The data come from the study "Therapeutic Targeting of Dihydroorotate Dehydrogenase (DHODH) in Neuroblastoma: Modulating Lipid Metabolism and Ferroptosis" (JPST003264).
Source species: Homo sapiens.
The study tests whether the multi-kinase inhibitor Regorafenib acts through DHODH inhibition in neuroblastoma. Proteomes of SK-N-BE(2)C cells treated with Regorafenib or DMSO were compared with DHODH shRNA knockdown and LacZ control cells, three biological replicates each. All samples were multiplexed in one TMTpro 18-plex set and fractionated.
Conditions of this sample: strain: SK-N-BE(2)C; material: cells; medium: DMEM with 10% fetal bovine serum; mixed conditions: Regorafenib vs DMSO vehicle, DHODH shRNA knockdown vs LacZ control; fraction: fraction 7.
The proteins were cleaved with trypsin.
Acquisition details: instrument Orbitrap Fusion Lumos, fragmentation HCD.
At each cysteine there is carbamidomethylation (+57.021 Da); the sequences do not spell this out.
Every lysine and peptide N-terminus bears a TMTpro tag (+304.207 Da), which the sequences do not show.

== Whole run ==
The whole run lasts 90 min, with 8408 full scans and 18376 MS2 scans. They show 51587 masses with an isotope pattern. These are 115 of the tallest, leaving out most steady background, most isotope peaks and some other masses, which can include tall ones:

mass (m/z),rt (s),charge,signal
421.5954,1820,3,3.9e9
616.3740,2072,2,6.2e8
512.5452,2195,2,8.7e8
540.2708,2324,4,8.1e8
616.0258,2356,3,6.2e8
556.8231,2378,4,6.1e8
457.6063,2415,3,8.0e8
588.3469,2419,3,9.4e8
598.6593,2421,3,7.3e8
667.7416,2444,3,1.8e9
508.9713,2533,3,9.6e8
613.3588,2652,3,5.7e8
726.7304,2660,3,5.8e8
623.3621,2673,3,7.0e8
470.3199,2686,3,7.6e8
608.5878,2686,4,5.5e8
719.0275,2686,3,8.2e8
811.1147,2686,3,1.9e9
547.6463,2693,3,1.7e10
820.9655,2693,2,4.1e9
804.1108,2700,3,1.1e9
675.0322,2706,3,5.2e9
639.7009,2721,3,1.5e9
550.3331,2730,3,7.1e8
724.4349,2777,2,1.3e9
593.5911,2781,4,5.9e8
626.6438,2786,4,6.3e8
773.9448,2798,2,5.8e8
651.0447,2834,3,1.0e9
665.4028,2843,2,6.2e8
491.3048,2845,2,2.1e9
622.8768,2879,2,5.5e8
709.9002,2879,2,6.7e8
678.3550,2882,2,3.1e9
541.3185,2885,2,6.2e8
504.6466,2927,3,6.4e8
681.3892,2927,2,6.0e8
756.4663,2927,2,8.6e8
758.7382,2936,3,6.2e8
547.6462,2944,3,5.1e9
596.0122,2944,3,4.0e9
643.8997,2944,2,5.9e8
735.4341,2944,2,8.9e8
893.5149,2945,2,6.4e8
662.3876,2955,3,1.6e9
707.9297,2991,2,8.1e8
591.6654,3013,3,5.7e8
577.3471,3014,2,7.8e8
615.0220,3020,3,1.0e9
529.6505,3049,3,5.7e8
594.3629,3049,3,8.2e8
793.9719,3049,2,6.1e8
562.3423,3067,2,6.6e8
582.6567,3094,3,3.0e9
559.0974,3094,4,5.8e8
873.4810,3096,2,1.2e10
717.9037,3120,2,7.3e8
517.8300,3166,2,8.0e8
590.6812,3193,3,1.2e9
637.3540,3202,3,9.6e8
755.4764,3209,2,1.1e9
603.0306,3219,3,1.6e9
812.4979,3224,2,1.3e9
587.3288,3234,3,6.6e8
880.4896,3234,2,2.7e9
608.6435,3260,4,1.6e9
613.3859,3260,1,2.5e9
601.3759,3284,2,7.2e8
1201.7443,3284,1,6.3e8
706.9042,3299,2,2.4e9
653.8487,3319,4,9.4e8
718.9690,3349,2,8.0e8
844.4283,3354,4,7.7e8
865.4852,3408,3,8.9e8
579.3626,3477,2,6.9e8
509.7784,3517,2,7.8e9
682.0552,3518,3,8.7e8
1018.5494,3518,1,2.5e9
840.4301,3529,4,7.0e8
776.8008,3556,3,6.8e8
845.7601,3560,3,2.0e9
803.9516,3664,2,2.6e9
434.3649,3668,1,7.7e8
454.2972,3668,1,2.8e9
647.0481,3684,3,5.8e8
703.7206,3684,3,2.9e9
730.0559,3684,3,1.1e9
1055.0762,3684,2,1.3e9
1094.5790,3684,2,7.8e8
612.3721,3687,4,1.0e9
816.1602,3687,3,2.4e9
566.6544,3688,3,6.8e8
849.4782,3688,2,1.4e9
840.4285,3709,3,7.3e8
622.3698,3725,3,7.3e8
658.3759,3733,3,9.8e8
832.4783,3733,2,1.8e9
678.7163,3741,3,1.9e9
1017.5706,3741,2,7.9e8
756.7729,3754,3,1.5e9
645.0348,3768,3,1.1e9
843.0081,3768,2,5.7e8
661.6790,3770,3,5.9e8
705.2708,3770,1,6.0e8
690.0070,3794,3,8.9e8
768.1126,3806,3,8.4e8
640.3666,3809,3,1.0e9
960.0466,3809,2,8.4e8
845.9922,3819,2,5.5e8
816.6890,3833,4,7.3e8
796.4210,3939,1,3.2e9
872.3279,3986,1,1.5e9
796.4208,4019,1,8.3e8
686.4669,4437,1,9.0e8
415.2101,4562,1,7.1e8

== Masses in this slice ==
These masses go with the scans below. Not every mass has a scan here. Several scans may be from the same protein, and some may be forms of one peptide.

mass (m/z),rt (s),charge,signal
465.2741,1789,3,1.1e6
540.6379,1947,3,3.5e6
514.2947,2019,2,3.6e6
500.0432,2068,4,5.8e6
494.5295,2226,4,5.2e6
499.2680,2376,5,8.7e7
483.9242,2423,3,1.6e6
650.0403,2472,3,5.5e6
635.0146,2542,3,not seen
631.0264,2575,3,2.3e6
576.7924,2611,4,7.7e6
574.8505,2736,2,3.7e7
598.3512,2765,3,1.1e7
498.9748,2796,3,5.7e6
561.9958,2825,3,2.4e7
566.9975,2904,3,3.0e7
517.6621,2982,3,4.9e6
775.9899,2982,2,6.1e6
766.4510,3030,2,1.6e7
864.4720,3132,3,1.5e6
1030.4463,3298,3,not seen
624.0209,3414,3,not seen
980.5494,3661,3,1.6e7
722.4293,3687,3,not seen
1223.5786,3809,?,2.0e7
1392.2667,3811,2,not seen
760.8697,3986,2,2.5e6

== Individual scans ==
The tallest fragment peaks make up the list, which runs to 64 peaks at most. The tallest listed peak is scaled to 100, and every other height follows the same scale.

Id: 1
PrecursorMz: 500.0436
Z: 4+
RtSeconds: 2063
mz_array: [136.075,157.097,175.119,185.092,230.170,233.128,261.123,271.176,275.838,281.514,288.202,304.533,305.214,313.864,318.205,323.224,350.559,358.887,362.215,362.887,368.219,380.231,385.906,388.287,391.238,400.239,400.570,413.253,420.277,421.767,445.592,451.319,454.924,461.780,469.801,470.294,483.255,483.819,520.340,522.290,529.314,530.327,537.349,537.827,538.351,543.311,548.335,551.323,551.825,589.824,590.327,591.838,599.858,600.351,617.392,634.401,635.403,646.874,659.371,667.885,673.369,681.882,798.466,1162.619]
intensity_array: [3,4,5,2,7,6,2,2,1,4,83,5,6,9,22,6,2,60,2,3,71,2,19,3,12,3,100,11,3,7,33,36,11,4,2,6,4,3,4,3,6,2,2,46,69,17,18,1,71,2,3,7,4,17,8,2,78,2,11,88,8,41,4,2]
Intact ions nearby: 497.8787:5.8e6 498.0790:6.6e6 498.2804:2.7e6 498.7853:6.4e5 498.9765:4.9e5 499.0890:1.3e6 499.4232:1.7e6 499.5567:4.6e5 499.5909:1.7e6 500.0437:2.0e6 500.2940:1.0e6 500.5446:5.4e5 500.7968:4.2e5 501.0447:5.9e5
Proposed sequence: RRPQPYPYPSK (prob. 99%)
From: Thioredoxin-related transmembrane protein 1 (TMX1, Q9H3N1)
Peaks accounted for:
  451.319 y1 +K
  538.351 y2 +S
  635.403 y3 +P
  318.205 y3^2
  798.466 y4 +Y
  421.767 b4^2
  281.514 b4^3
  470.294 b5^2 +P
  313.864 b5^3
  551.825 b6^2 +Y
  368.219 b6^3
  600.351 b7^2 +P
  400.570 b7^3
  681.882 b8^2 +Y
  454.924 b8^3
  520.340 y2-H2O
  617.392 y3-H2O
  413.253 b4-NH3^2
  461.780 b5-NH3^2
  543.311 b6-NH3^2
  591.838 b7-NH3^2
  673.369 b8-NH3^2
  157.097 internal-PS-CO
  185.092 internal-PS
  233.128 internal-PY-CO
  261.123 internal-PY
  136.075 Imm-Y
  305.214 whole tag

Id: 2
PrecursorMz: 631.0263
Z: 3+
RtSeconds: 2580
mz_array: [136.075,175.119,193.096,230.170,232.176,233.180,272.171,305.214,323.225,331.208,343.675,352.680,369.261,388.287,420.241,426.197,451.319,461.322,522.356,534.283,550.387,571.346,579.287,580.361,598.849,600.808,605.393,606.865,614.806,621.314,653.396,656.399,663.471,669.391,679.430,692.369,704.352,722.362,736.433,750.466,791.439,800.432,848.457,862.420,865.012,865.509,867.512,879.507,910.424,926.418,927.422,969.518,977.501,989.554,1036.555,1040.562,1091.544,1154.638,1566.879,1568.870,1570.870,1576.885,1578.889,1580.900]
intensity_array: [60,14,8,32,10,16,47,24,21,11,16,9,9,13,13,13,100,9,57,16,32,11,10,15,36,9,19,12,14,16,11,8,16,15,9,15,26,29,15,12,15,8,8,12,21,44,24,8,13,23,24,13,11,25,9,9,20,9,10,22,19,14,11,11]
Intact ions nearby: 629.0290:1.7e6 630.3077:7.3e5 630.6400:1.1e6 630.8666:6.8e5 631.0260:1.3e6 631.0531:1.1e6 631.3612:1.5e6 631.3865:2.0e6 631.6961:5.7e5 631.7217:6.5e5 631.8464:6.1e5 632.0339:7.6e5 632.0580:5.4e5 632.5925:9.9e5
Proposed sequence: NCLVGENHLVK (prob. 99%)
From: Tyrosine-protein kinase ABL1 (ABL1, P00519)
Peaks accounted for:
  451.319 y1 +K
  550.387 y2 +V
  663.471 y3 +L
  579.287 b2 +NC
  692.369 b3 +L
  791.439 b4 +V
  848.457 b5 +G
  977.501 b6 +E
  1091.544 b7 +N
  614.806 b8^2 +H
  305.214 whole tag
Apparently also in the isolation window: DNSTM[Oxidation]GYMM[Oxidation]AK/3 at m/z 630.31, with y2 522.356, b2 534.283, b3 621.314, y3 669.391, b4 722.362, y4 800.432, b6 926.418

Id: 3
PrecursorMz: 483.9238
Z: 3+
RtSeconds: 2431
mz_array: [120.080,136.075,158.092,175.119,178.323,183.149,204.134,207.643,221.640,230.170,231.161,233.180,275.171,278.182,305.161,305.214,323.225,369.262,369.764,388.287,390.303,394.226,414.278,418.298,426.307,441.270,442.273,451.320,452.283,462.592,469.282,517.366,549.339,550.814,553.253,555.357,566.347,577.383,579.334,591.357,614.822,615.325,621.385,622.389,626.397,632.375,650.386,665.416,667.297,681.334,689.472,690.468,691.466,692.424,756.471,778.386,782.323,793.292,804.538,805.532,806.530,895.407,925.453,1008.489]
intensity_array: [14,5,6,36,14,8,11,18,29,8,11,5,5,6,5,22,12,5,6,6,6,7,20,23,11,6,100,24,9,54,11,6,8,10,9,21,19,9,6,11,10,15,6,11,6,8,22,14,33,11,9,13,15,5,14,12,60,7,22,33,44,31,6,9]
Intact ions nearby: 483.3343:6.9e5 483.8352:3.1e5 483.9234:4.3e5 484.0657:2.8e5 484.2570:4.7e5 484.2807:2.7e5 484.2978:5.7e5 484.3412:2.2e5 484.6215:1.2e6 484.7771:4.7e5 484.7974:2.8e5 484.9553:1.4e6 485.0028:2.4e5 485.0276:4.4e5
Proposed sequence: HLIDNCAFR (prob. 99%)
From: Phosphorylase b kinase gamma catalytic chain, liver/testis isoform (PHKG2, P15735)
Peaks accounted for:
  175.119 y1 +R
  553.253 y4 +CAF
  667.297 y5 +N
  782.323 y6 +D
  895.407 y7 +I
  1008.489 y8 +L
  442.273 b1 +H
  221.640 b1^2
  555.357 b2 +L
  278.182 b2^2
  158.092 y1-NH3
  305.161 y2-NH3
  414.278 a1
  120.080 Imm-F
  305.214 whole tag

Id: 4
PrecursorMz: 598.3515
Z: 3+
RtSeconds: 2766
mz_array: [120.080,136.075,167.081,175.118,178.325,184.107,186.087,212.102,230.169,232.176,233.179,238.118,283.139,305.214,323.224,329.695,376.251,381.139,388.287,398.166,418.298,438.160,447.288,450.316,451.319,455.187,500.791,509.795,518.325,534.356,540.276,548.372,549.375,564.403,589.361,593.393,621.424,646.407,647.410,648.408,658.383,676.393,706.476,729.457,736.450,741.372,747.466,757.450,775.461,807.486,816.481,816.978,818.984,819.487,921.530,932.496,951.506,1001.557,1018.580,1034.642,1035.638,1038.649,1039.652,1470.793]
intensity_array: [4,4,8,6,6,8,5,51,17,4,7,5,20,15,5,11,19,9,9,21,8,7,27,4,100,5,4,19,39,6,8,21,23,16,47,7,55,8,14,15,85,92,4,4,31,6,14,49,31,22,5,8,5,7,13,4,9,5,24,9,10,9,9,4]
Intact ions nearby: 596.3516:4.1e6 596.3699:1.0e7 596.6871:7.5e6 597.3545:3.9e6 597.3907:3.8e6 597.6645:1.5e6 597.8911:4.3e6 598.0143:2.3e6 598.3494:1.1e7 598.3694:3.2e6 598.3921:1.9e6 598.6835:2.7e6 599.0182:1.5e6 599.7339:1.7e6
Proposed sequence: AAAASVPNADGLK (prob. 99%)
From: SH3 and PX domain-containing protein 2B (SH3PXD2B, A1X283)
Peaks accounted for:
  451.319 y1 +K
  564.403 y2 +L
  621.424 y3 +G
  736.450 y4 +D
  807.486 y5 +A
  921.530 y6 +N
  1018.580 y7 +P
  509.795 y7^2
  376.251 b1 +A
  447.288 b2 +A
  518.325 b3 +A
  589.361 b4 +A
  676.393 b5 +S
  775.461 b6 +V
  1001.557 y7-NH3
  500.791 y7-H2O^2
  658.383 b5-H2O
  757.450 b6-H2O
  747.466 a6
  184.107 internal-PN-CO
  186.087 internal-NA
  212.102 internal-PN
  283.139 internal-PNA
  398.166 internal-PNAD
  455.187 internal-PNADG
  305.214 whole tag

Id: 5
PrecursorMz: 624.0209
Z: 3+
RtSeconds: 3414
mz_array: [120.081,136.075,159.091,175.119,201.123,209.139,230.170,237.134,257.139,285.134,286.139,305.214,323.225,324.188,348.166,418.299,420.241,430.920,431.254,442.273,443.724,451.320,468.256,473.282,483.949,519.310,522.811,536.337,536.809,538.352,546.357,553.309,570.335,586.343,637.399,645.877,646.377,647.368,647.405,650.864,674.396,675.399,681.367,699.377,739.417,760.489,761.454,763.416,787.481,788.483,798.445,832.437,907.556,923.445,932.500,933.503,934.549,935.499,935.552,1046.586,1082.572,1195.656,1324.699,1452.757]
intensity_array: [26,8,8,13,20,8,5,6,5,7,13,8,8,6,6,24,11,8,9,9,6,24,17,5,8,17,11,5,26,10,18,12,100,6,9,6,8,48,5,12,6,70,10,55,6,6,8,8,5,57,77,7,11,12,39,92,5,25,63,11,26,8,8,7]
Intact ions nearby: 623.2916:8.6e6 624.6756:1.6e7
Proposed sequence: IQELFHVEPGLQR (prob. 99%)
From: E3 ubiquitin-protein ligase UHRF1 (UHRF1, Q96T88)
Peaks accounted for:
  175.119 y1 +R
  473.282 y4 +GLQ
  570.335 y5 +P
  699.377 y6 +E
  798.445 y7 +V
  935.499 y8 +H
  468.256 y8^2
  1082.572 y9 +F
  1195.656 y10 +L
  1324.699 y11 +E
  1452.757 y12 +Q
  418.299 b1 +I
  546.357 b2 +Q
  675.399 b3 +E
  788.483 b4 +L
  935.552 b5 +F
  536.809 b6^2 +H
  586.343 b7^2 +V
  650.864 b8^2 +E
  553.309 y5-NH3
  681.367 y6-H2O
  647.405 a3
  760.489 a4
  907.556 a5
  209.139 internal-HV-CO
  237.134 internal-HV
  257.139 internal-FH-CO
  285.134 internal-FH
  120.081 Imm-F
  305.214 whole tag

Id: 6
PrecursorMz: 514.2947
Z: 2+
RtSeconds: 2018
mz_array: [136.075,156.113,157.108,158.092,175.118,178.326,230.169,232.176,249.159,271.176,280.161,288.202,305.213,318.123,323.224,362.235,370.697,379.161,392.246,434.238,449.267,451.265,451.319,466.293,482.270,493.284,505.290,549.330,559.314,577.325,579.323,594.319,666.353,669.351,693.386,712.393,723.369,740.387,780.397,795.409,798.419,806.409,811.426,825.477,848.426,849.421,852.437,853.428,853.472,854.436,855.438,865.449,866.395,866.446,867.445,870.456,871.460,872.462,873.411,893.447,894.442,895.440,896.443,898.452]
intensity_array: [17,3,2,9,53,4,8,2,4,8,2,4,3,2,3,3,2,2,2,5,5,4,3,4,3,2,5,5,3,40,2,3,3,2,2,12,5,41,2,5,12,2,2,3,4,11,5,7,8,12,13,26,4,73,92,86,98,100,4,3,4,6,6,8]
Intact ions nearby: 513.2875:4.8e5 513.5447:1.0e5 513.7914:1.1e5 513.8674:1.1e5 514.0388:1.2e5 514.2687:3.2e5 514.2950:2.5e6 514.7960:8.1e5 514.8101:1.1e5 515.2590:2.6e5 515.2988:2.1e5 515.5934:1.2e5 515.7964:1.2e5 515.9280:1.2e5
Proposed sequence: unidentified

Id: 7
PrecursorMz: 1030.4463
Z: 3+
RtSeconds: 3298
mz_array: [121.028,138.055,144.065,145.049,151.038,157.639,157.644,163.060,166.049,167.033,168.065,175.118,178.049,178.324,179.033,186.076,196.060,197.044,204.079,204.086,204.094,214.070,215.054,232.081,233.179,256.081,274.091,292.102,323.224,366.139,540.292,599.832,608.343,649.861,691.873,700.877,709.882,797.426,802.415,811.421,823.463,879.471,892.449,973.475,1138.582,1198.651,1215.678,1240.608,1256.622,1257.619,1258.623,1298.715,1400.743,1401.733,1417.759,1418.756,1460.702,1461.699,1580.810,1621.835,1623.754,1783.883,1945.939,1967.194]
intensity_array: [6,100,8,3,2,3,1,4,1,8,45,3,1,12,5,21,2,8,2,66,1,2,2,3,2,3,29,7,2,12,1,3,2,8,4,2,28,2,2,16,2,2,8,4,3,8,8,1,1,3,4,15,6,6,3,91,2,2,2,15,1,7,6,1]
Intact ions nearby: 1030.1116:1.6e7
Proposed sequence: unknown

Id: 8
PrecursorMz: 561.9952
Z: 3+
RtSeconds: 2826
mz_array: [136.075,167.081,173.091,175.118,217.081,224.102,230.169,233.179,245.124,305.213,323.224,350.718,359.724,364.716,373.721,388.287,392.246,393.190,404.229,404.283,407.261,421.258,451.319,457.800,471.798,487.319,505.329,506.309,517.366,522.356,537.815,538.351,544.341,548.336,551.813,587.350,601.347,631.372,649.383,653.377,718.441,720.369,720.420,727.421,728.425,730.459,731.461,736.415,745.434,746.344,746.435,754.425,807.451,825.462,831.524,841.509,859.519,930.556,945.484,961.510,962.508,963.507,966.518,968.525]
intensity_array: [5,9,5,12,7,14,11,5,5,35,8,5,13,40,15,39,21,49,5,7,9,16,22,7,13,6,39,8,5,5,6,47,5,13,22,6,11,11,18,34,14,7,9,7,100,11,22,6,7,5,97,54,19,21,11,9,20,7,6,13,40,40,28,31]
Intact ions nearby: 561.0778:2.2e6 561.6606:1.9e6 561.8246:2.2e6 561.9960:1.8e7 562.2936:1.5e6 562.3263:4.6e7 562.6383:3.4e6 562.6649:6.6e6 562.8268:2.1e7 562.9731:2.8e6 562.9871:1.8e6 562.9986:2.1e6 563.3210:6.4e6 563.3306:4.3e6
Proposed sequence: SLGPSLATDKS (prob. 99%)
From: Thioredoxin-related transmembrane protein 1 (TMX1, Q9H3N1)
Peaks accounted for:
  538.351 y2 +KS
  653.377 y3 +D
  754.425 y4 +T
  825.462 y5 +A
  392.246 b1 +S
  505.329 b2 +L
  746.435 b5 +GPS
  859.519 b6 +L
  930.556 b7 +A
  736.415 y4-H2O
  807.451 y5-H2O
  404.229 y5-H2O^2
  487.319 b2-H2O
  544.341 b3-H2O
  728.425 b5-H2O
  841.509 b6-H2O
  718.441 a5
  831.524 a6
  173.091 internal-AT
  217.081 internal-TD
  548.336 internal-DK
  631.372 internal-TDK-H2O
  649.383 internal-TDK
  720.420 internal-ATDK
  305.213 whole tag

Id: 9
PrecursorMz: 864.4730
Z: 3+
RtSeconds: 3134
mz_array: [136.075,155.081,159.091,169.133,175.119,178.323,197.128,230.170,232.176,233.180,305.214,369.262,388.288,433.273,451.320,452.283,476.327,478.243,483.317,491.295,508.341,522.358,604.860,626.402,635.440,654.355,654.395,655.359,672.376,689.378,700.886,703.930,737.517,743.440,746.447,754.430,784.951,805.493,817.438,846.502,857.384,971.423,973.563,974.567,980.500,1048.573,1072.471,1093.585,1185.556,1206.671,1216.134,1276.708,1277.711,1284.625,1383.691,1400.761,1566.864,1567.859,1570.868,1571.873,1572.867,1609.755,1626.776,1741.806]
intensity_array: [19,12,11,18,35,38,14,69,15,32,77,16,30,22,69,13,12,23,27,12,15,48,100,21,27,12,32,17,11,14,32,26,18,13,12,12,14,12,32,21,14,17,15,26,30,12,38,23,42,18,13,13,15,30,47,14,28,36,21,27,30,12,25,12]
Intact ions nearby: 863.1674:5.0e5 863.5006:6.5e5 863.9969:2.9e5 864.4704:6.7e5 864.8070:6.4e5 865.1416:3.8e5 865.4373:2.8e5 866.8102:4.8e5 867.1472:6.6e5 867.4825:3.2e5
Proposed sequence: KIDQDVVITNSYETAMR (prob. 99%)
From: Nipped-B-like protein (NIPBL, Q6KC79)
Peaks accounted for:
  175.119 y1 +R
  478.243 y4 +TAM
  857.384 y7 +SYE
  971.423 y8 +N
  1072.471 y9 +T
  1185.556 y10 +I
  1284.625 y11 +V
  1383.691 y12 +V
  1626.776 y14 +QD
  1741.806 y15 +D
  737.517 b1 +K
  369.262 b1^2
  483.317 b3^2 +ID
  604.860 b5^2 +QD
  654.395 b6^2 +V
  703.930 b7^2 +V
  1609.755 y14-NH3
  1048.573 b13-H2O^2
  136.075 Imm-Y
  305.214 whole tag

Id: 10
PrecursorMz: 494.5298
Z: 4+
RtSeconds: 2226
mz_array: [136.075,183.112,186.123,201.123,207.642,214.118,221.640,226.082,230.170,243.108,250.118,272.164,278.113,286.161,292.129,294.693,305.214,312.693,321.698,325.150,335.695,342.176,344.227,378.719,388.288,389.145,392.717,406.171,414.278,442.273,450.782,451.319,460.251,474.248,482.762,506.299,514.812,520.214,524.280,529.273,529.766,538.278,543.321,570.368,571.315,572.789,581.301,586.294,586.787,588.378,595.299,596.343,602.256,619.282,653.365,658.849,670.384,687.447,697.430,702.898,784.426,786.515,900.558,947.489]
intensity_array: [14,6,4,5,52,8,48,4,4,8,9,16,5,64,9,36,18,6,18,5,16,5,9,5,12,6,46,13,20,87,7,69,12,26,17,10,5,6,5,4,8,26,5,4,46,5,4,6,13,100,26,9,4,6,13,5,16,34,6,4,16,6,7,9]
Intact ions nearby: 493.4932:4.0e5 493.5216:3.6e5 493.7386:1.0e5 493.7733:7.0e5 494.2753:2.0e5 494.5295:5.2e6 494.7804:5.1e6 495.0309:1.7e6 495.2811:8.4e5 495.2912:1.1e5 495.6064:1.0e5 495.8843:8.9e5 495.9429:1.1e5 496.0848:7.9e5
Proposed sequence: HEVNYQNVVHK (prob. 99%)
From: Zinc finger MYM-type protein 4 (ZMYM4, Q5VZL5)
Peaks accounted for:
  451.319 y1 +K
  588.378 y2 +H
  294.693 y2^2
  687.447 y3 +V
  344.227 y3^2
  786.515 y4 +V
  900.558 y5 +N
  450.782 y5^2
  514.812 y6^2 +Q
  596.343 y7^2 +Y
  653.365 y8^2 +N
  702.898 y9^2 +V
  442.273 b1 +H
  221.640 b1^2
  571.315 b2 +E
  286.161 b2^2
  670.384 b3 +V
  335.695 b3^2
  784.426 b4 +N
  392.717 b4^2
  947.489 b5 +Y
  474.248 b5^2
  538.278 b6^2 +Q
  595.299 b7^2 +N
  570.368 y2-H2O
  506.299 y6-NH3^2
  529.273 b6-H2O^2
  529.766 b6-NH3^2
  586.294 b7-H2O^2
  586.787 b7-NH3^2
  414.278 a1
  543.321 a2
  186.123 internal-VN-CO
  214.118 internal-VN
  243.108 internal-QN
  250.118 internal-NY-CO
  278.113 internal-NY
  292.129 internal-YQ
  342.176 internal-QNV
  406.171 internal-NYQ
  520.214 internal-NYQN
  136.075 Imm-Y
  305.214 whole tag

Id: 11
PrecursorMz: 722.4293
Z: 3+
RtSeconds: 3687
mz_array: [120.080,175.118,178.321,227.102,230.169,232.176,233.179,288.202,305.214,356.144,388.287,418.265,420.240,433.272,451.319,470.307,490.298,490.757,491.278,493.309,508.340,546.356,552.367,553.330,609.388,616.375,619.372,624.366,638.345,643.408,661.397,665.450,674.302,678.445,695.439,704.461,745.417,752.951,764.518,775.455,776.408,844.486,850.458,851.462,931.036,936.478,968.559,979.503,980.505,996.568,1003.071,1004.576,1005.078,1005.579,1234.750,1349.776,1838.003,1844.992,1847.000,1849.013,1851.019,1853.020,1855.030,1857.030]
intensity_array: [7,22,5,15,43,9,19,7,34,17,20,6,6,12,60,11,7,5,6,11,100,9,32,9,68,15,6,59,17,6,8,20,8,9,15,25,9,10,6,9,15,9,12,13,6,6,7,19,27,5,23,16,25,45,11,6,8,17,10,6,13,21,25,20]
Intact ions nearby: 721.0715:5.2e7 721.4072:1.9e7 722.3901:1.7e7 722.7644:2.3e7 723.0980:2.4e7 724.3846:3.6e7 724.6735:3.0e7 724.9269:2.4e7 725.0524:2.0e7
Proposed sequence: QLDDLKVELSQLR (prob. 90%)
From: Large ribosomal subunit protein uL29 (RPL35, P42766)
Peaks accounted for:
  175.118 y1 +R
  288.202 y2 +L
  616.375 y5 +LSQ
  745.417 y6 +E
  844.486 y7 +V
  695.439 y9^2 +LK
  752.951 y10^2 +D
  433.272 b1 +Q
  546.356 b2 +L
  776.408 b4 +DD
  661.397 b6^2 +LK
  775.455 b8^2 +VE
  931.036 b11-NH3^2
  305.214 whole tag
Apparently also in the isolation window: TFAPEEISAM[Oxidation]VLTK/3 at m/z 721.07, with y1 451.319, y2 552.367, b2 553.330, b3 624.366, y3 665.450, y4 764.518, b5 850.458, b6 979.503

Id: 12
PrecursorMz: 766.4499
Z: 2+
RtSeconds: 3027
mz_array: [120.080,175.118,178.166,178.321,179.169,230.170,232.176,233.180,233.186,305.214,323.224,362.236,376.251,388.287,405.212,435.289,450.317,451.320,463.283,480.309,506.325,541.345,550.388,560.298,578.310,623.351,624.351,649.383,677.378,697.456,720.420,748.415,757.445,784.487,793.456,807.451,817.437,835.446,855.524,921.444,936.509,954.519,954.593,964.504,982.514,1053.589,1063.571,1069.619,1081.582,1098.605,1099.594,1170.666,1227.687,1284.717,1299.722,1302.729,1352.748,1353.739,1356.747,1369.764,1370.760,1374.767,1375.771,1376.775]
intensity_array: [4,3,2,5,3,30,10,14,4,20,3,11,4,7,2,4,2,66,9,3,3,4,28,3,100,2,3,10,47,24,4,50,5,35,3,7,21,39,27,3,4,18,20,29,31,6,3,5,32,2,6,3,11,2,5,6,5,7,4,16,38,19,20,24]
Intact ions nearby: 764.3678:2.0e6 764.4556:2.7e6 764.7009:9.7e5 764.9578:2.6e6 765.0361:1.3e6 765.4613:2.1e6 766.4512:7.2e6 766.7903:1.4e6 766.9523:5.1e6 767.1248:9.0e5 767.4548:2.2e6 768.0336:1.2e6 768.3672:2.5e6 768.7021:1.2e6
Proposed sequence: GTDVASFVK (prob. 99%)
From: Dual specificity mitogen-activated protein kinase kinase 6 (MAP2K6, P52564)
Peaks accounted for:
  451.320 y1 +K
  550.388 y2 +V
  697.456 y3 +F
  784.487 y4 +S
  855.524 y5 +A
  954.593 y6 +V
  1069.619 y7 +D
  1170.666 y8 +T
  362.236 b1 +G
  463.283 b2 +T
  578.310 b3 +D
  677.378 b4 +V
  748.415 b5 +A
  835.446 b6 +S
  982.514 b7 +F
  1081.582 b8 +V
  560.298 b3-H2O
  817.437 b6-H2O
  964.504 b7-H2O
  1063.571 b8-H2O
  435.289 a2
  649.383 a4
  720.420 a5
  807.451 a6
  954.519 a7
  1053.589 a8
  757.445 p-H2O^2
  405.212 internal-VASF
  120.080 Imm-F
  305.214 whole tag

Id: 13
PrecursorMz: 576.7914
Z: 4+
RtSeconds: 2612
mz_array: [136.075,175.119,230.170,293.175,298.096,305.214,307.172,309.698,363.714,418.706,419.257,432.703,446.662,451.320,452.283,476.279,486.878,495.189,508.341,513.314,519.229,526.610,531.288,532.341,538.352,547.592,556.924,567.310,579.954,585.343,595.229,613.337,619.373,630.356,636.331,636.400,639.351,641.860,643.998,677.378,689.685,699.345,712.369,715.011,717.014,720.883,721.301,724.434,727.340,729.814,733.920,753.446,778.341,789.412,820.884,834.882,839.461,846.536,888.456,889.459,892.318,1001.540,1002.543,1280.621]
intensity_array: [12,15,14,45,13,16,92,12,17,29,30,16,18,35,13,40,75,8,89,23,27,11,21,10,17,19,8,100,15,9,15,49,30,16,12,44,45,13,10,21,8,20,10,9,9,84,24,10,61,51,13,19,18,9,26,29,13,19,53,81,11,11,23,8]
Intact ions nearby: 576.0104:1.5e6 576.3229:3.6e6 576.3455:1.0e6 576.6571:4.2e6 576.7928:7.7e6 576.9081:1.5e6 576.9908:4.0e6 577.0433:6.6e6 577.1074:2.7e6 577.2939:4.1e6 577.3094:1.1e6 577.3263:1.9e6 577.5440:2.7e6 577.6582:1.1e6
Proposed sequence: FDCHYCRDPLQGK (prob. 99%)
From: Isoform 1 of Four and a half LIM domains protein 1 (FHL1, Q13642-1) (or a close relative)
Peaks accounted for:
  451.320 y1 +K
  508.341 y2 +G
  636.400 y3 +Q
  846.536 y5 +PL
  639.351 y8^2 +CRD
  720.883 y9^2 +Y
  789.412 y10^2 +H
  526.610 y10^3
  579.954 y11^3 +C
  452.283 b1 +F
  567.310 b2 +D
  727.340 b3 +C
  432.703 b4^2 +H
  729.814 b8^2
  486.878 b8^3
  778.341 b9^2 +P
  519.229 b9^3
  834.882 b10^2 +L
  556.924 b10^3
  619.373 y3-NH3
  712.369 y9-NH3^2
  721.301 b8-NH3^2
  699.345 a3
  298.096 internal-CH
  595.229 internal-YCRD
  136.075 Imm-Y
  305.214 whole tag
Apparently also in the isolation window: GGGHILPYDQPLR/3 at m/z 576.32, with y1 175.119, b2 419.257, b3 476.279, y4 513.314, b4 613.337, y7 888.456, y8 1001.540

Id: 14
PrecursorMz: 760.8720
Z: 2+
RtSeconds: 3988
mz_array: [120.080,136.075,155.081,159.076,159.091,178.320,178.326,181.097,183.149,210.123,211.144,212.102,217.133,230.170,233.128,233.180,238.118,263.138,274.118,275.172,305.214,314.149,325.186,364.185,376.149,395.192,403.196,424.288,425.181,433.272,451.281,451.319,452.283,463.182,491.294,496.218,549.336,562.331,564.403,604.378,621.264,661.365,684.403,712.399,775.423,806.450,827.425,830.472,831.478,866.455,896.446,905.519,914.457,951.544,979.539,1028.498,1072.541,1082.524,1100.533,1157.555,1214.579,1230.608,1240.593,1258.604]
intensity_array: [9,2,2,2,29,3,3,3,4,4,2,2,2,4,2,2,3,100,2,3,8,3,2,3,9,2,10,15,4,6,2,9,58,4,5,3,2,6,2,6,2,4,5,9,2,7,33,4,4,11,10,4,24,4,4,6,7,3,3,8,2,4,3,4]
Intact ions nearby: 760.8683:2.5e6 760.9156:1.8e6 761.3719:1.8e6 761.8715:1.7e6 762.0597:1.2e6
Proposed sequence: FPYDSWGTPF (prob. 99%)
From: Dual specificity mitogen-activated protein kinase kinase 6 (MAP2K6, P52564)
Peaks accounted for:
  263.138 y2 +PF
  364.185 y3 +T
  452.283 b1 +F
  549.336 b2 +P
  712.399 b3 +Y
  827.425 b4 +D
  914.457 b5 +S
  1100.533 b6 +W
  1157.555 b7 +G
  1258.604 b8 +T
  403.196 y4-H2O
  896.446 b5-H2O
  1082.524 b6-H2O
  1240.593 b8-H2O
  424.288 a1
  684.403 a3
  1072.541 a6
  1230.608 a8
  159.076 internal-GT
  274.118 internal-SW
  376.149 internal-PYD
  463.182 internal-PYDS
  120.080 Imm-F
  136.075 Imm-Y
  159.091 Imm-W
  305.214 whole tag

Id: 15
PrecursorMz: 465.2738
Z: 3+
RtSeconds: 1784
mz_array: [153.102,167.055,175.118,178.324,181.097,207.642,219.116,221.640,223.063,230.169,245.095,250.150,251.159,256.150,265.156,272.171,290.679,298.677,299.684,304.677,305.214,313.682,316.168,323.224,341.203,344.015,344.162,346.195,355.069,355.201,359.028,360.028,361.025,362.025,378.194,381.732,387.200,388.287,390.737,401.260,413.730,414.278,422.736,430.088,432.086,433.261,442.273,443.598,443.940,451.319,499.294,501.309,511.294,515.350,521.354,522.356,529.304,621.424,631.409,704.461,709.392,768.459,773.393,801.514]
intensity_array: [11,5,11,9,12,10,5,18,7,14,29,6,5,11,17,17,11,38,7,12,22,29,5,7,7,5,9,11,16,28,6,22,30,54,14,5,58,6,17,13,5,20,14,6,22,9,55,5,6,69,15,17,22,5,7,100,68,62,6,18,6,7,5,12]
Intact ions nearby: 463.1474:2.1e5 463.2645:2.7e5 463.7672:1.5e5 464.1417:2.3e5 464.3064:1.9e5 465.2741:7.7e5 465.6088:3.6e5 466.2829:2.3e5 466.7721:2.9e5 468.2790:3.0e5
Proposed sequence: HSPM[Oxidation]VAK (prob. 99%)
From: Ribonucleoside-diphosphate reductase large subunit (RRM1, P23921)
Peaks accounted for:
  451.319 y1 +K
  522.356 y2 +A
  621.424 y3 +V
  768.459 y4 +M[Oxidation]
  433.261 y5^2 +P
  442.273 b1 +H
  221.640 b1^2
  529.304 b2 +S
  265.156 b2^2
  313.682 b3^2 +P
  773.393 b4 +M[Oxidation]
  387.200 b4^2
  704.461 y4-CH4SO
  801.514 y5-CH4SO
  401.260 y5-CH4SO^2
  511.294 b2-H2O
  256.150 b2-H2O^2
  304.677 b3-H2O^2
  709.392 b4-CH4SO
  378.194 b4-H2O^2
  414.278 a1
  501.309 a2
  443.940 p-CH4SO^3
  245.095 internal-PM[Oxidation]
  344.162 internal-PM[Oxidation]V
  305.214 whole tag

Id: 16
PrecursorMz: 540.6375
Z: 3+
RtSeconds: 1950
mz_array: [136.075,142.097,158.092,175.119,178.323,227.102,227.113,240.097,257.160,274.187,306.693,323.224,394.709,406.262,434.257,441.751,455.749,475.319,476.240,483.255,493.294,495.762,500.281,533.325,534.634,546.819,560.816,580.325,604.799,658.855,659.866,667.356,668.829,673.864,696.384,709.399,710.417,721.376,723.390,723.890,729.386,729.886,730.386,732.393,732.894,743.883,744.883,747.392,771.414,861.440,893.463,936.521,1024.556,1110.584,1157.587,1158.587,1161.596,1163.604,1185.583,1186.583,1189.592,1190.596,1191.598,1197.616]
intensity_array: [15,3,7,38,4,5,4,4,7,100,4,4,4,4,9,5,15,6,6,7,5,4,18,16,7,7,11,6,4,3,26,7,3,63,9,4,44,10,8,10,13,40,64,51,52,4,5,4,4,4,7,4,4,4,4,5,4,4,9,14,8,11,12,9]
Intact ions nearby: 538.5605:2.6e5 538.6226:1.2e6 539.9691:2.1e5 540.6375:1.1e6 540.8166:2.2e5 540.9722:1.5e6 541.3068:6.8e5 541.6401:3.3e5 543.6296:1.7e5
Proposed sequence: TSSSSRPLPEVR (prob. 99%)
From: SH3 and PX domain-containing protein 2B (SH3PXD2B, A1X283)
Peaks accounted for:
  175.119 y1 +R
  274.187 y2 +V
  500.281 y4 +PE
  710.417 y6 +PL
  406.262 b1 +T
  493.294 b2 +S
  580.325 b3 +S
  667.356 b4 +S
  455.749 b6^2 +SR
  560.816 b8^2 +PL
  673.864 b10^2 +PE
  158.092 y1-NH3
  257.160 y2-NH3
  483.255 y4-NH3
  936.521 y8-NH3
  1110.584 y10-NH3
  1197.616 y11-NH3
  893.463 b6-NH3
  495.762 b7-NH3^2
  534.634 p-H2O^3
  227.102 internal-PE

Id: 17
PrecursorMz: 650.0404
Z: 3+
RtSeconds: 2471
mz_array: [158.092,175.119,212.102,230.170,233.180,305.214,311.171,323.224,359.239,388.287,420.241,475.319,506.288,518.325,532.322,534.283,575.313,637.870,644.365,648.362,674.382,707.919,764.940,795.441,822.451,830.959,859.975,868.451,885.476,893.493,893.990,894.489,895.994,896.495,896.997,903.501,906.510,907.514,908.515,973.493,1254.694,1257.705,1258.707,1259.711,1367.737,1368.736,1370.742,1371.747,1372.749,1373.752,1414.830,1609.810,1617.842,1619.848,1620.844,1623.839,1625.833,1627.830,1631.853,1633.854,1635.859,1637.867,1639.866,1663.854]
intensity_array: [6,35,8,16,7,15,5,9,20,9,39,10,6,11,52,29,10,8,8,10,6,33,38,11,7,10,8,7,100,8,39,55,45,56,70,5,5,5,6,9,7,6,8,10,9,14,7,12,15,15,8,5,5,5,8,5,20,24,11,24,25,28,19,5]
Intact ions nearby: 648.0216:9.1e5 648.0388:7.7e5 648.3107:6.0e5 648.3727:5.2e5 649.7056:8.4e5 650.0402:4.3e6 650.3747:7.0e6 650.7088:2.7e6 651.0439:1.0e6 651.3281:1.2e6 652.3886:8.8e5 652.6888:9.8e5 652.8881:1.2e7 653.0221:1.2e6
Proposed sequence: DNPKPNVSEALR (prob. 99%)
From: Alpha-ketoglutarate dehydrogenase component 4 (KGD4, P82909)
Peaks accounted for:
  175.119 y1 +R
  359.239 y3 +AL
  575.313 y5 +SE
  674.382 y6 +V
  885.476 y8 +PN
  1414.830 y10 +PK
  707.919 y10^2
  764.940 y11^2 +N
  420.241 b1 +D
  534.283 b2 +N
  532.322 b4^2 +PK
  637.870 b6^2 +PN
  795.441 b9^2 +VSE
  830.959 b10^2 +A
  158.092 y1-NH3
  868.451 y8-NH3
  1257.705 b6-NH3
  822.451 b10-NH3^2
  506.288 a2
  644.365 p-NH3^3
  311.171 internal-PNV
  305.214 whole tag
  1258.707 b6-NH3 M+1
  1259.711 b6-NH3 M+2

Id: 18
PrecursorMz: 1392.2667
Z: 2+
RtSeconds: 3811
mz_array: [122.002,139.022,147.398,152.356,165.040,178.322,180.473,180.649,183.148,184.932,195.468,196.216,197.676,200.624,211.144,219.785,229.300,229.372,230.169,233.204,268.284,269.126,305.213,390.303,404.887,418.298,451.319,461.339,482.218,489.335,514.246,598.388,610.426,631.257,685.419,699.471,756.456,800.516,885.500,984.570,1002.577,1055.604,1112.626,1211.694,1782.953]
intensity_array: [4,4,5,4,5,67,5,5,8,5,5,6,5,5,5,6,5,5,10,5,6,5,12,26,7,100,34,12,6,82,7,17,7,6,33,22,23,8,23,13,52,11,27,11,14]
Proposed sequence: LAPITSDPTEATAVGAVEASFK (prob. 99%)
From: Pyruvate kinase PKM (PKM, P14618)
Peaks accounted for:
  451.319 y1 +K
  598.388 y2 +F
  685.419 y3 +S
  756.456 y4 +A
  885.500 y5 +E
  984.570 y6 +V
  1055.604 y7 +A
  1112.626 y8 +G
  1211.694 y9 +V
  418.298 b1 +L
  489.335 b2 +A
  699.471 b4 +PI
  800.516 b5 +T
  1002.577 b7 +SD
  390.303 a1
  461.339 a2
  183.148 internal-PI-CO
  211.144 internal-PI
  514.246 internal-PITSD
  305.213 whole tag

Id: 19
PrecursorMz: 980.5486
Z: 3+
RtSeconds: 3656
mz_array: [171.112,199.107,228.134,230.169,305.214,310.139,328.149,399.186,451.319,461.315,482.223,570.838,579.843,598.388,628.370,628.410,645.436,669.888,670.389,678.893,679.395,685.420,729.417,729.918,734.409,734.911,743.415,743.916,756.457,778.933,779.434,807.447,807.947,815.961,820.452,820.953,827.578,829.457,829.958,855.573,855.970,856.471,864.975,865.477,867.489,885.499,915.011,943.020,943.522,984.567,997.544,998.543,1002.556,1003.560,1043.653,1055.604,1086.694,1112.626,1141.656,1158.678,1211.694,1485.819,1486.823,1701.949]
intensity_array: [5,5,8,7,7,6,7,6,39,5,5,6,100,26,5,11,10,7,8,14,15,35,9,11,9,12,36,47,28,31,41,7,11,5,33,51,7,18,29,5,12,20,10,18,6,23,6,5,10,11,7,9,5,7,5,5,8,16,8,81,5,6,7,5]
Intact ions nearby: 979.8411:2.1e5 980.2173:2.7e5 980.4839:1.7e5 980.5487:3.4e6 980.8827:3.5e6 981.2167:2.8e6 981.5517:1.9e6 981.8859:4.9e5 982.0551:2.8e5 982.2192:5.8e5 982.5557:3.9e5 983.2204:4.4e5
Relative to scan 18, the neutral mass is about 156.11 Da heavier. Recurring here: that scan's y2, y3, y4, y5, y6, y7, y8 and y9. Shifted by that mass: scan 18's b2 to 645.436 (b3 here), b4 to 855.573 (b5 here), b7 to 1158.678 (b8 here).
Proposed sequence: RLAPITSDPTEATAVGAVEASFK (prob. 99%)
From: Pyruvate kinase PKM (PKM, P14618)
Peaks accounted for:
  451.319 y1 +K
  598.388 y2 +F
  685.420 y3 +S
  756.457 y4 +A
  885.499 y5 +E
  984.567 y6 +V
  1055.604 y7 +A
  1112.626 y8 +G
  1211.694 y9 +V
  461.315 b1 +R
  645.436 b3 +LA
  855.573 b5 +PI
  1043.653 b7 +TS
  1158.678 b8 +D
  579.843 b8^2
  628.370 b9^2 +P
  678.893 b10^2 +T
  1485.819 b11 +E
  743.415 b11^2
  778.933 b12^2 +A
  829.457 b13^2 +T
  864.975 b14^2 +A
  943.020 b16^2 +VG
  867.489 y5-H2O
  628.410 b3-NH3
  1141.656 b8-NH3
  570.838 b8-H2O^2
  669.888 b10-H2O^2
  734.409 b11-H2O^2
  820.452 b13-H2O^2
  855.970 b14-H2O^2
  827.578 a5
  171.112 internal-AV
  199.107 internal-PT
  228.134 internal-AVG
  310.139 internal-PTE-H2O
  328.149 internal-PTE
  399.186 internal-PTEA
  305.214 whole tag
  670.389 b10-H2O^2 M+1
  679.395 b10^2 M+1
  734.911 b11-H2O^2 M+1
  743.916 b11^2 M+1
  779.434 b12^2 M+1
  820.953 b13-H2O^2 M+1
  829.958 b13^2 M+1
  856.471 b14-H2O^2 M+1
  865.477 b14^2 M+1
  943.522 b16^2 M+1
  1486.823 b11 M+1

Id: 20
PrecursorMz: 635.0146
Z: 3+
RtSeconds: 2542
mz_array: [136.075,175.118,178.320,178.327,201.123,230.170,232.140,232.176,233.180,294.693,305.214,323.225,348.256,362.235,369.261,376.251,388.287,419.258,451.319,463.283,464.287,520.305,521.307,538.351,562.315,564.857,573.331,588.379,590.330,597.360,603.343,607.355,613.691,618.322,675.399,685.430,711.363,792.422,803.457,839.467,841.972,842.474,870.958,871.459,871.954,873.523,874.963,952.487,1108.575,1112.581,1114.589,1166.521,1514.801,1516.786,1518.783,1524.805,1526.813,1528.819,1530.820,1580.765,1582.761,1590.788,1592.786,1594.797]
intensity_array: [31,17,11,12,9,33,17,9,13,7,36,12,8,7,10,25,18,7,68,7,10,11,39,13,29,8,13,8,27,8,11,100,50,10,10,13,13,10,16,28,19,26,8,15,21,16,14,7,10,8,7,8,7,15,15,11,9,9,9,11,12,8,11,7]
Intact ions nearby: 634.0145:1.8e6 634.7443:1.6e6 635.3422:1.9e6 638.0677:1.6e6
Proposed sequence: KVNENWYEGR (prob. 90%)
From: Vinexin (SORBS3, O60504)
Peaks accounted for:
  175.118 y1 +R
  232.140 y2 +G
  1166.521 y9
  369.261 b1^2 +K
  597.360 b5^2
  136.075 Imm-Y
  305.214 whole tag

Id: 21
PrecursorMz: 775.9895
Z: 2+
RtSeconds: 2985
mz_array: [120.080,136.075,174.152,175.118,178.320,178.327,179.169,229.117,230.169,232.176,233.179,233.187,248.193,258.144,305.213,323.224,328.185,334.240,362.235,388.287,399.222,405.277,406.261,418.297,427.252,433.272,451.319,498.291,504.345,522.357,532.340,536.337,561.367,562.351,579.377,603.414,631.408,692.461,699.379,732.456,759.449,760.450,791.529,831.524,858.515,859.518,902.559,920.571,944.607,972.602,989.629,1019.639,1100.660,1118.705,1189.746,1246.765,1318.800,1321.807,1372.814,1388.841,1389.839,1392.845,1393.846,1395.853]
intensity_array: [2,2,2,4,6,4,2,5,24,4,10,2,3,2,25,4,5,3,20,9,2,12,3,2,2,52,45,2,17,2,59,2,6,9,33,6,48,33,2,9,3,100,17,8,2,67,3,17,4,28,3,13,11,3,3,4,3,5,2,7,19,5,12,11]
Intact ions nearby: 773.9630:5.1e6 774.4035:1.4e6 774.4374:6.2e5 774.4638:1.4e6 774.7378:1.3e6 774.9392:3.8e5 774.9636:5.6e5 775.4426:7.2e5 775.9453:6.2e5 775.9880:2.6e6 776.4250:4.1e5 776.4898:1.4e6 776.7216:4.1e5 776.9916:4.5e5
Proposed sequence: GAVVEVIQK (prob. 99%)
From: SH3 and PX domain-containing protein 2B (SH3PXD2B, A1X283)
Peaks accounted for:
  451.319 y1 +K
  579.377 y2 +Q
  692.461 y3 +I
  791.529 y4 +V
  920.571 y5 +E
  1019.639 y6 +V
  1118.705 y7 +V
  1189.746 y8 +A
  362.235 b1 +G
  433.272 b2 +A
  532.340 b3 +V
  631.408 b4 +V
  760.450 b5 +E
  859.518 b6 +V
  972.602 b7 +I
  1100.660 b8 +Q
  561.367 y2-H2O
  562.351 y2-NH3
  902.559 y5-H2O
  334.240 a1
  405.277 a2
  504.345 a3
  603.414 a4
  732.456 a5
  831.524 a6
  944.607 a7
  229.117 internal-VE
  328.185 internal-VVE
  399.222 internal-AVVE
  427.252 internal-VVEV
  305.213 whole tag

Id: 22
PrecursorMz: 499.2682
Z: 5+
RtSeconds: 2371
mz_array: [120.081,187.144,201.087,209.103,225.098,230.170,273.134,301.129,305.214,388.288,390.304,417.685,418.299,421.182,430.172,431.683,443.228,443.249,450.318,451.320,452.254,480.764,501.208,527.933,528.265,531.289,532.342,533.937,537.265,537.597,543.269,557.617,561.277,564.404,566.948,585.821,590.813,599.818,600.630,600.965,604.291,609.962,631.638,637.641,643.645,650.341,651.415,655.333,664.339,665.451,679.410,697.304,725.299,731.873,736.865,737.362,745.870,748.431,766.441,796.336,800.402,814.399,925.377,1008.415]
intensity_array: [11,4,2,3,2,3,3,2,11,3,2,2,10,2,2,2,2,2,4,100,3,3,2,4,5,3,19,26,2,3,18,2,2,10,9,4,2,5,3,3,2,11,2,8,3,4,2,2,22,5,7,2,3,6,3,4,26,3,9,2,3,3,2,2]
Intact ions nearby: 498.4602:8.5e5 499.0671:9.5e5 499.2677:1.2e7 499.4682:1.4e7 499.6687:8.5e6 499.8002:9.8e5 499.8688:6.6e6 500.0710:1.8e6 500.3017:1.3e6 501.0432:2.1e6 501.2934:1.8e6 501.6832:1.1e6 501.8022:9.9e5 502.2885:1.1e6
Proposed sequence: LNFSHGTHEYHAETIK (prob. 99%)
From: Pyruvate kinase PKM (PKM, P14618)
Peaks accounted for:
  451.320 y1 +K
  564.404 y2 +I
  665.451 y3 +T
  418.299 b1 +L
  532.342 b2 +N
  679.410 b3 +F
  766.441 b4 +S
  452.254 b5^2 +H
  480.764 b6^2 +G
  531.289 b7^2 +T
  599.818 b8^2 +H
  664.339 b9^2 +E
  443.228 b9^3
  745.870 b10^2 +Y
  814.399 b11^2 +H
  543.269 b11^3
  566.948 b12^3 +A
  609.962 b13^3 +E
  643.645 b14^3 +T
  748.431 b4-H2O
  443.249 b5-H2O^2
  590.813 b8-H2O^2
  655.333 b9-H2O^2
  736.865 b10-H2O^2
  737.362 b10-NH3^2
  390.304 a1
  651.415 a3
  201.087 internal-AE
  209.103 internal-HA
  225.098 internal-SH
  273.134 internal-YH-CO
  301.129 internal-YH
  430.172 internal-HEY
  501.208 internal-EYHA
  120.081 Imm-F
  305.214 whole tag

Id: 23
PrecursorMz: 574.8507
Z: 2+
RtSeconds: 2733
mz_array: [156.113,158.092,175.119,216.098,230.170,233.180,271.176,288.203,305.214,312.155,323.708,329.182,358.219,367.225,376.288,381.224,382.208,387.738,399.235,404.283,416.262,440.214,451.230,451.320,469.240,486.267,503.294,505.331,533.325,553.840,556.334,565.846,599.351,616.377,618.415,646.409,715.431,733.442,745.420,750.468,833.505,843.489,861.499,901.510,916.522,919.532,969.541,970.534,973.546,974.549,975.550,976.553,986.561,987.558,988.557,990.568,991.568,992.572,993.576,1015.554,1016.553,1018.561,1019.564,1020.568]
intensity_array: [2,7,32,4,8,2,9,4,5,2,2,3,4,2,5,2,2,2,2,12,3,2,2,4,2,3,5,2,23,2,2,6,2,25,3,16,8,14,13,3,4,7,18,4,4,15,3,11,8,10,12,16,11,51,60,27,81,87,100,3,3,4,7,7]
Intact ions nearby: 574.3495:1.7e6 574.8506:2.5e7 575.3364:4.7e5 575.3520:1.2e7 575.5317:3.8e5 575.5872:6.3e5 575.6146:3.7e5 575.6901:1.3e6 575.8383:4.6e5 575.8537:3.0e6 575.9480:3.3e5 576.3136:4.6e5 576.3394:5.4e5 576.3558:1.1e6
Compared with scan 11, the neutral mass is about 1016.58 Da lighter. The peaks in common include scan 11's y1, y2, y5 and y6.
Proposed sequence: VELSQLR (prob. 99%)
From: Large ribosomal subunit protein uL29 (RPL35, P42766) (or a close relative)
Peaks accounted for:
  175.119 y1 +R
  288.203 y2 +L
  416.262 y3 +Q
  503.294 y4 +S
  616.377 y5 +L
  745.420 y6 +E
  404.283 b1 +V
  533.325 b2 +E
  646.409 b3 +L
  733.442 b4 +S
  861.499 b5 +Q
  158.092 y1-NH3
  271.176 y2-NH3
  399.235 y3-NH3
  486.267 y4-NH3
  599.351 y5-NH3
  715.431 b4-H2O
  843.489 b5-H2O
  376.288 a1
  505.331 a2
  618.415 a3
  833.505 a5
  565.846 p-H2O^2
  329.182 internal-LSQ
  305.214 whole tag

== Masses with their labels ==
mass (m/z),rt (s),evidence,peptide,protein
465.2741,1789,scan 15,HSPM[Oxidation]VAK,RRM1
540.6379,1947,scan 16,TSSSSRPLPEVR,SH3PXD2B
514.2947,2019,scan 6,unlabelled,-
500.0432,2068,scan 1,RRPQPYPYPSK,TMX1
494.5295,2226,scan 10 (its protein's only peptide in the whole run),HEVNYQNVVHK,ZMYM4 (rests on one peptide)
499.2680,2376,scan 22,LNFSHGTHEYHAETIK,PKM
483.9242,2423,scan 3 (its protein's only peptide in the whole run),HLIDNCAFR,PHKG2 (rests on one peptide)
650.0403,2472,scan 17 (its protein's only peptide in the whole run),DNPKPNVSEALR,KGD4 (rests on one peptide)
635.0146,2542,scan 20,KVNENWYEGR,SORBS3
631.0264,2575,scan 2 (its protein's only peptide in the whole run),NCLVGENHLVK,ABL1 (rests on one peptide)
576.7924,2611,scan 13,FDCHYCRDPLQGK,FHL1 (or a close relative)
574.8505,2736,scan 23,VELSQLR,RPL35 (or a close relative)
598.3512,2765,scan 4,AAAASVPNADGLK,SH3PXD2B
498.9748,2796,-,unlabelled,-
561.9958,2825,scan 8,SLGPSLATDKS,TMX1
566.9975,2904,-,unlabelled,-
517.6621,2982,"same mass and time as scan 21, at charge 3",GAVVEVIQK,SH3PXD2B
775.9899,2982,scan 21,GAVVEVIQK,SH3PXD2B
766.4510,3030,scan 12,GTDVASFVK,MAP2K6
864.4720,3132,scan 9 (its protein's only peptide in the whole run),KIDQDVVITNSYETAMR,NIPBL (rests on one peptide)
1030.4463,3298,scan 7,unlabelled,-
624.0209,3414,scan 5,IQELFHVEPGLQR,UHRF1
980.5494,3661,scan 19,RLAPITSDPTEATAVGAVEASFK,PKM
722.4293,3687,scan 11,QLDDLKVELSQLR,RPL35
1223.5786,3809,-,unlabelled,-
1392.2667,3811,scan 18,LAPITSDPTEATAVGAVEASFK,PKM
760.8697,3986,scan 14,FPYDSWGTPF,MAP2K6

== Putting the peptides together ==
- Scans 1 and 8: 2 peptides of Thioredoxin-related transmembrane protein 1 (TMX1, Q9H3N1). These scans cover residues 212-222 and 270-280 of its 280 residues.
- Scans 4, 16 and 21: 3 peptides of SH3 and PX domain-containing protein 2B (SH3PXD2B, A1X283). These scans cover residues 245-253, 768-779 and 839-851 of its 911 residues.
- Scans 11 and 23: 2 peptides of Large ribosomal subunit protein uL29 (RPL35, P42766). These scans cover residues 20-32 of its 123 residues. 1 of the peptides could also come from a close relative.
- Scans 12 and 14: 2 peptides of Dual specificity mitogen-activated protein kinase kinase 6 (MAP2K6, P52564). These scans cover residues 255-264 and 321-329 of its 334 residues.
- Scans 18, 19 and 22: 3 peptides of Pyruvate kinase PKM (PKM, P14618). These scans cover residues 74-89 and 400-422 of its 531 residues.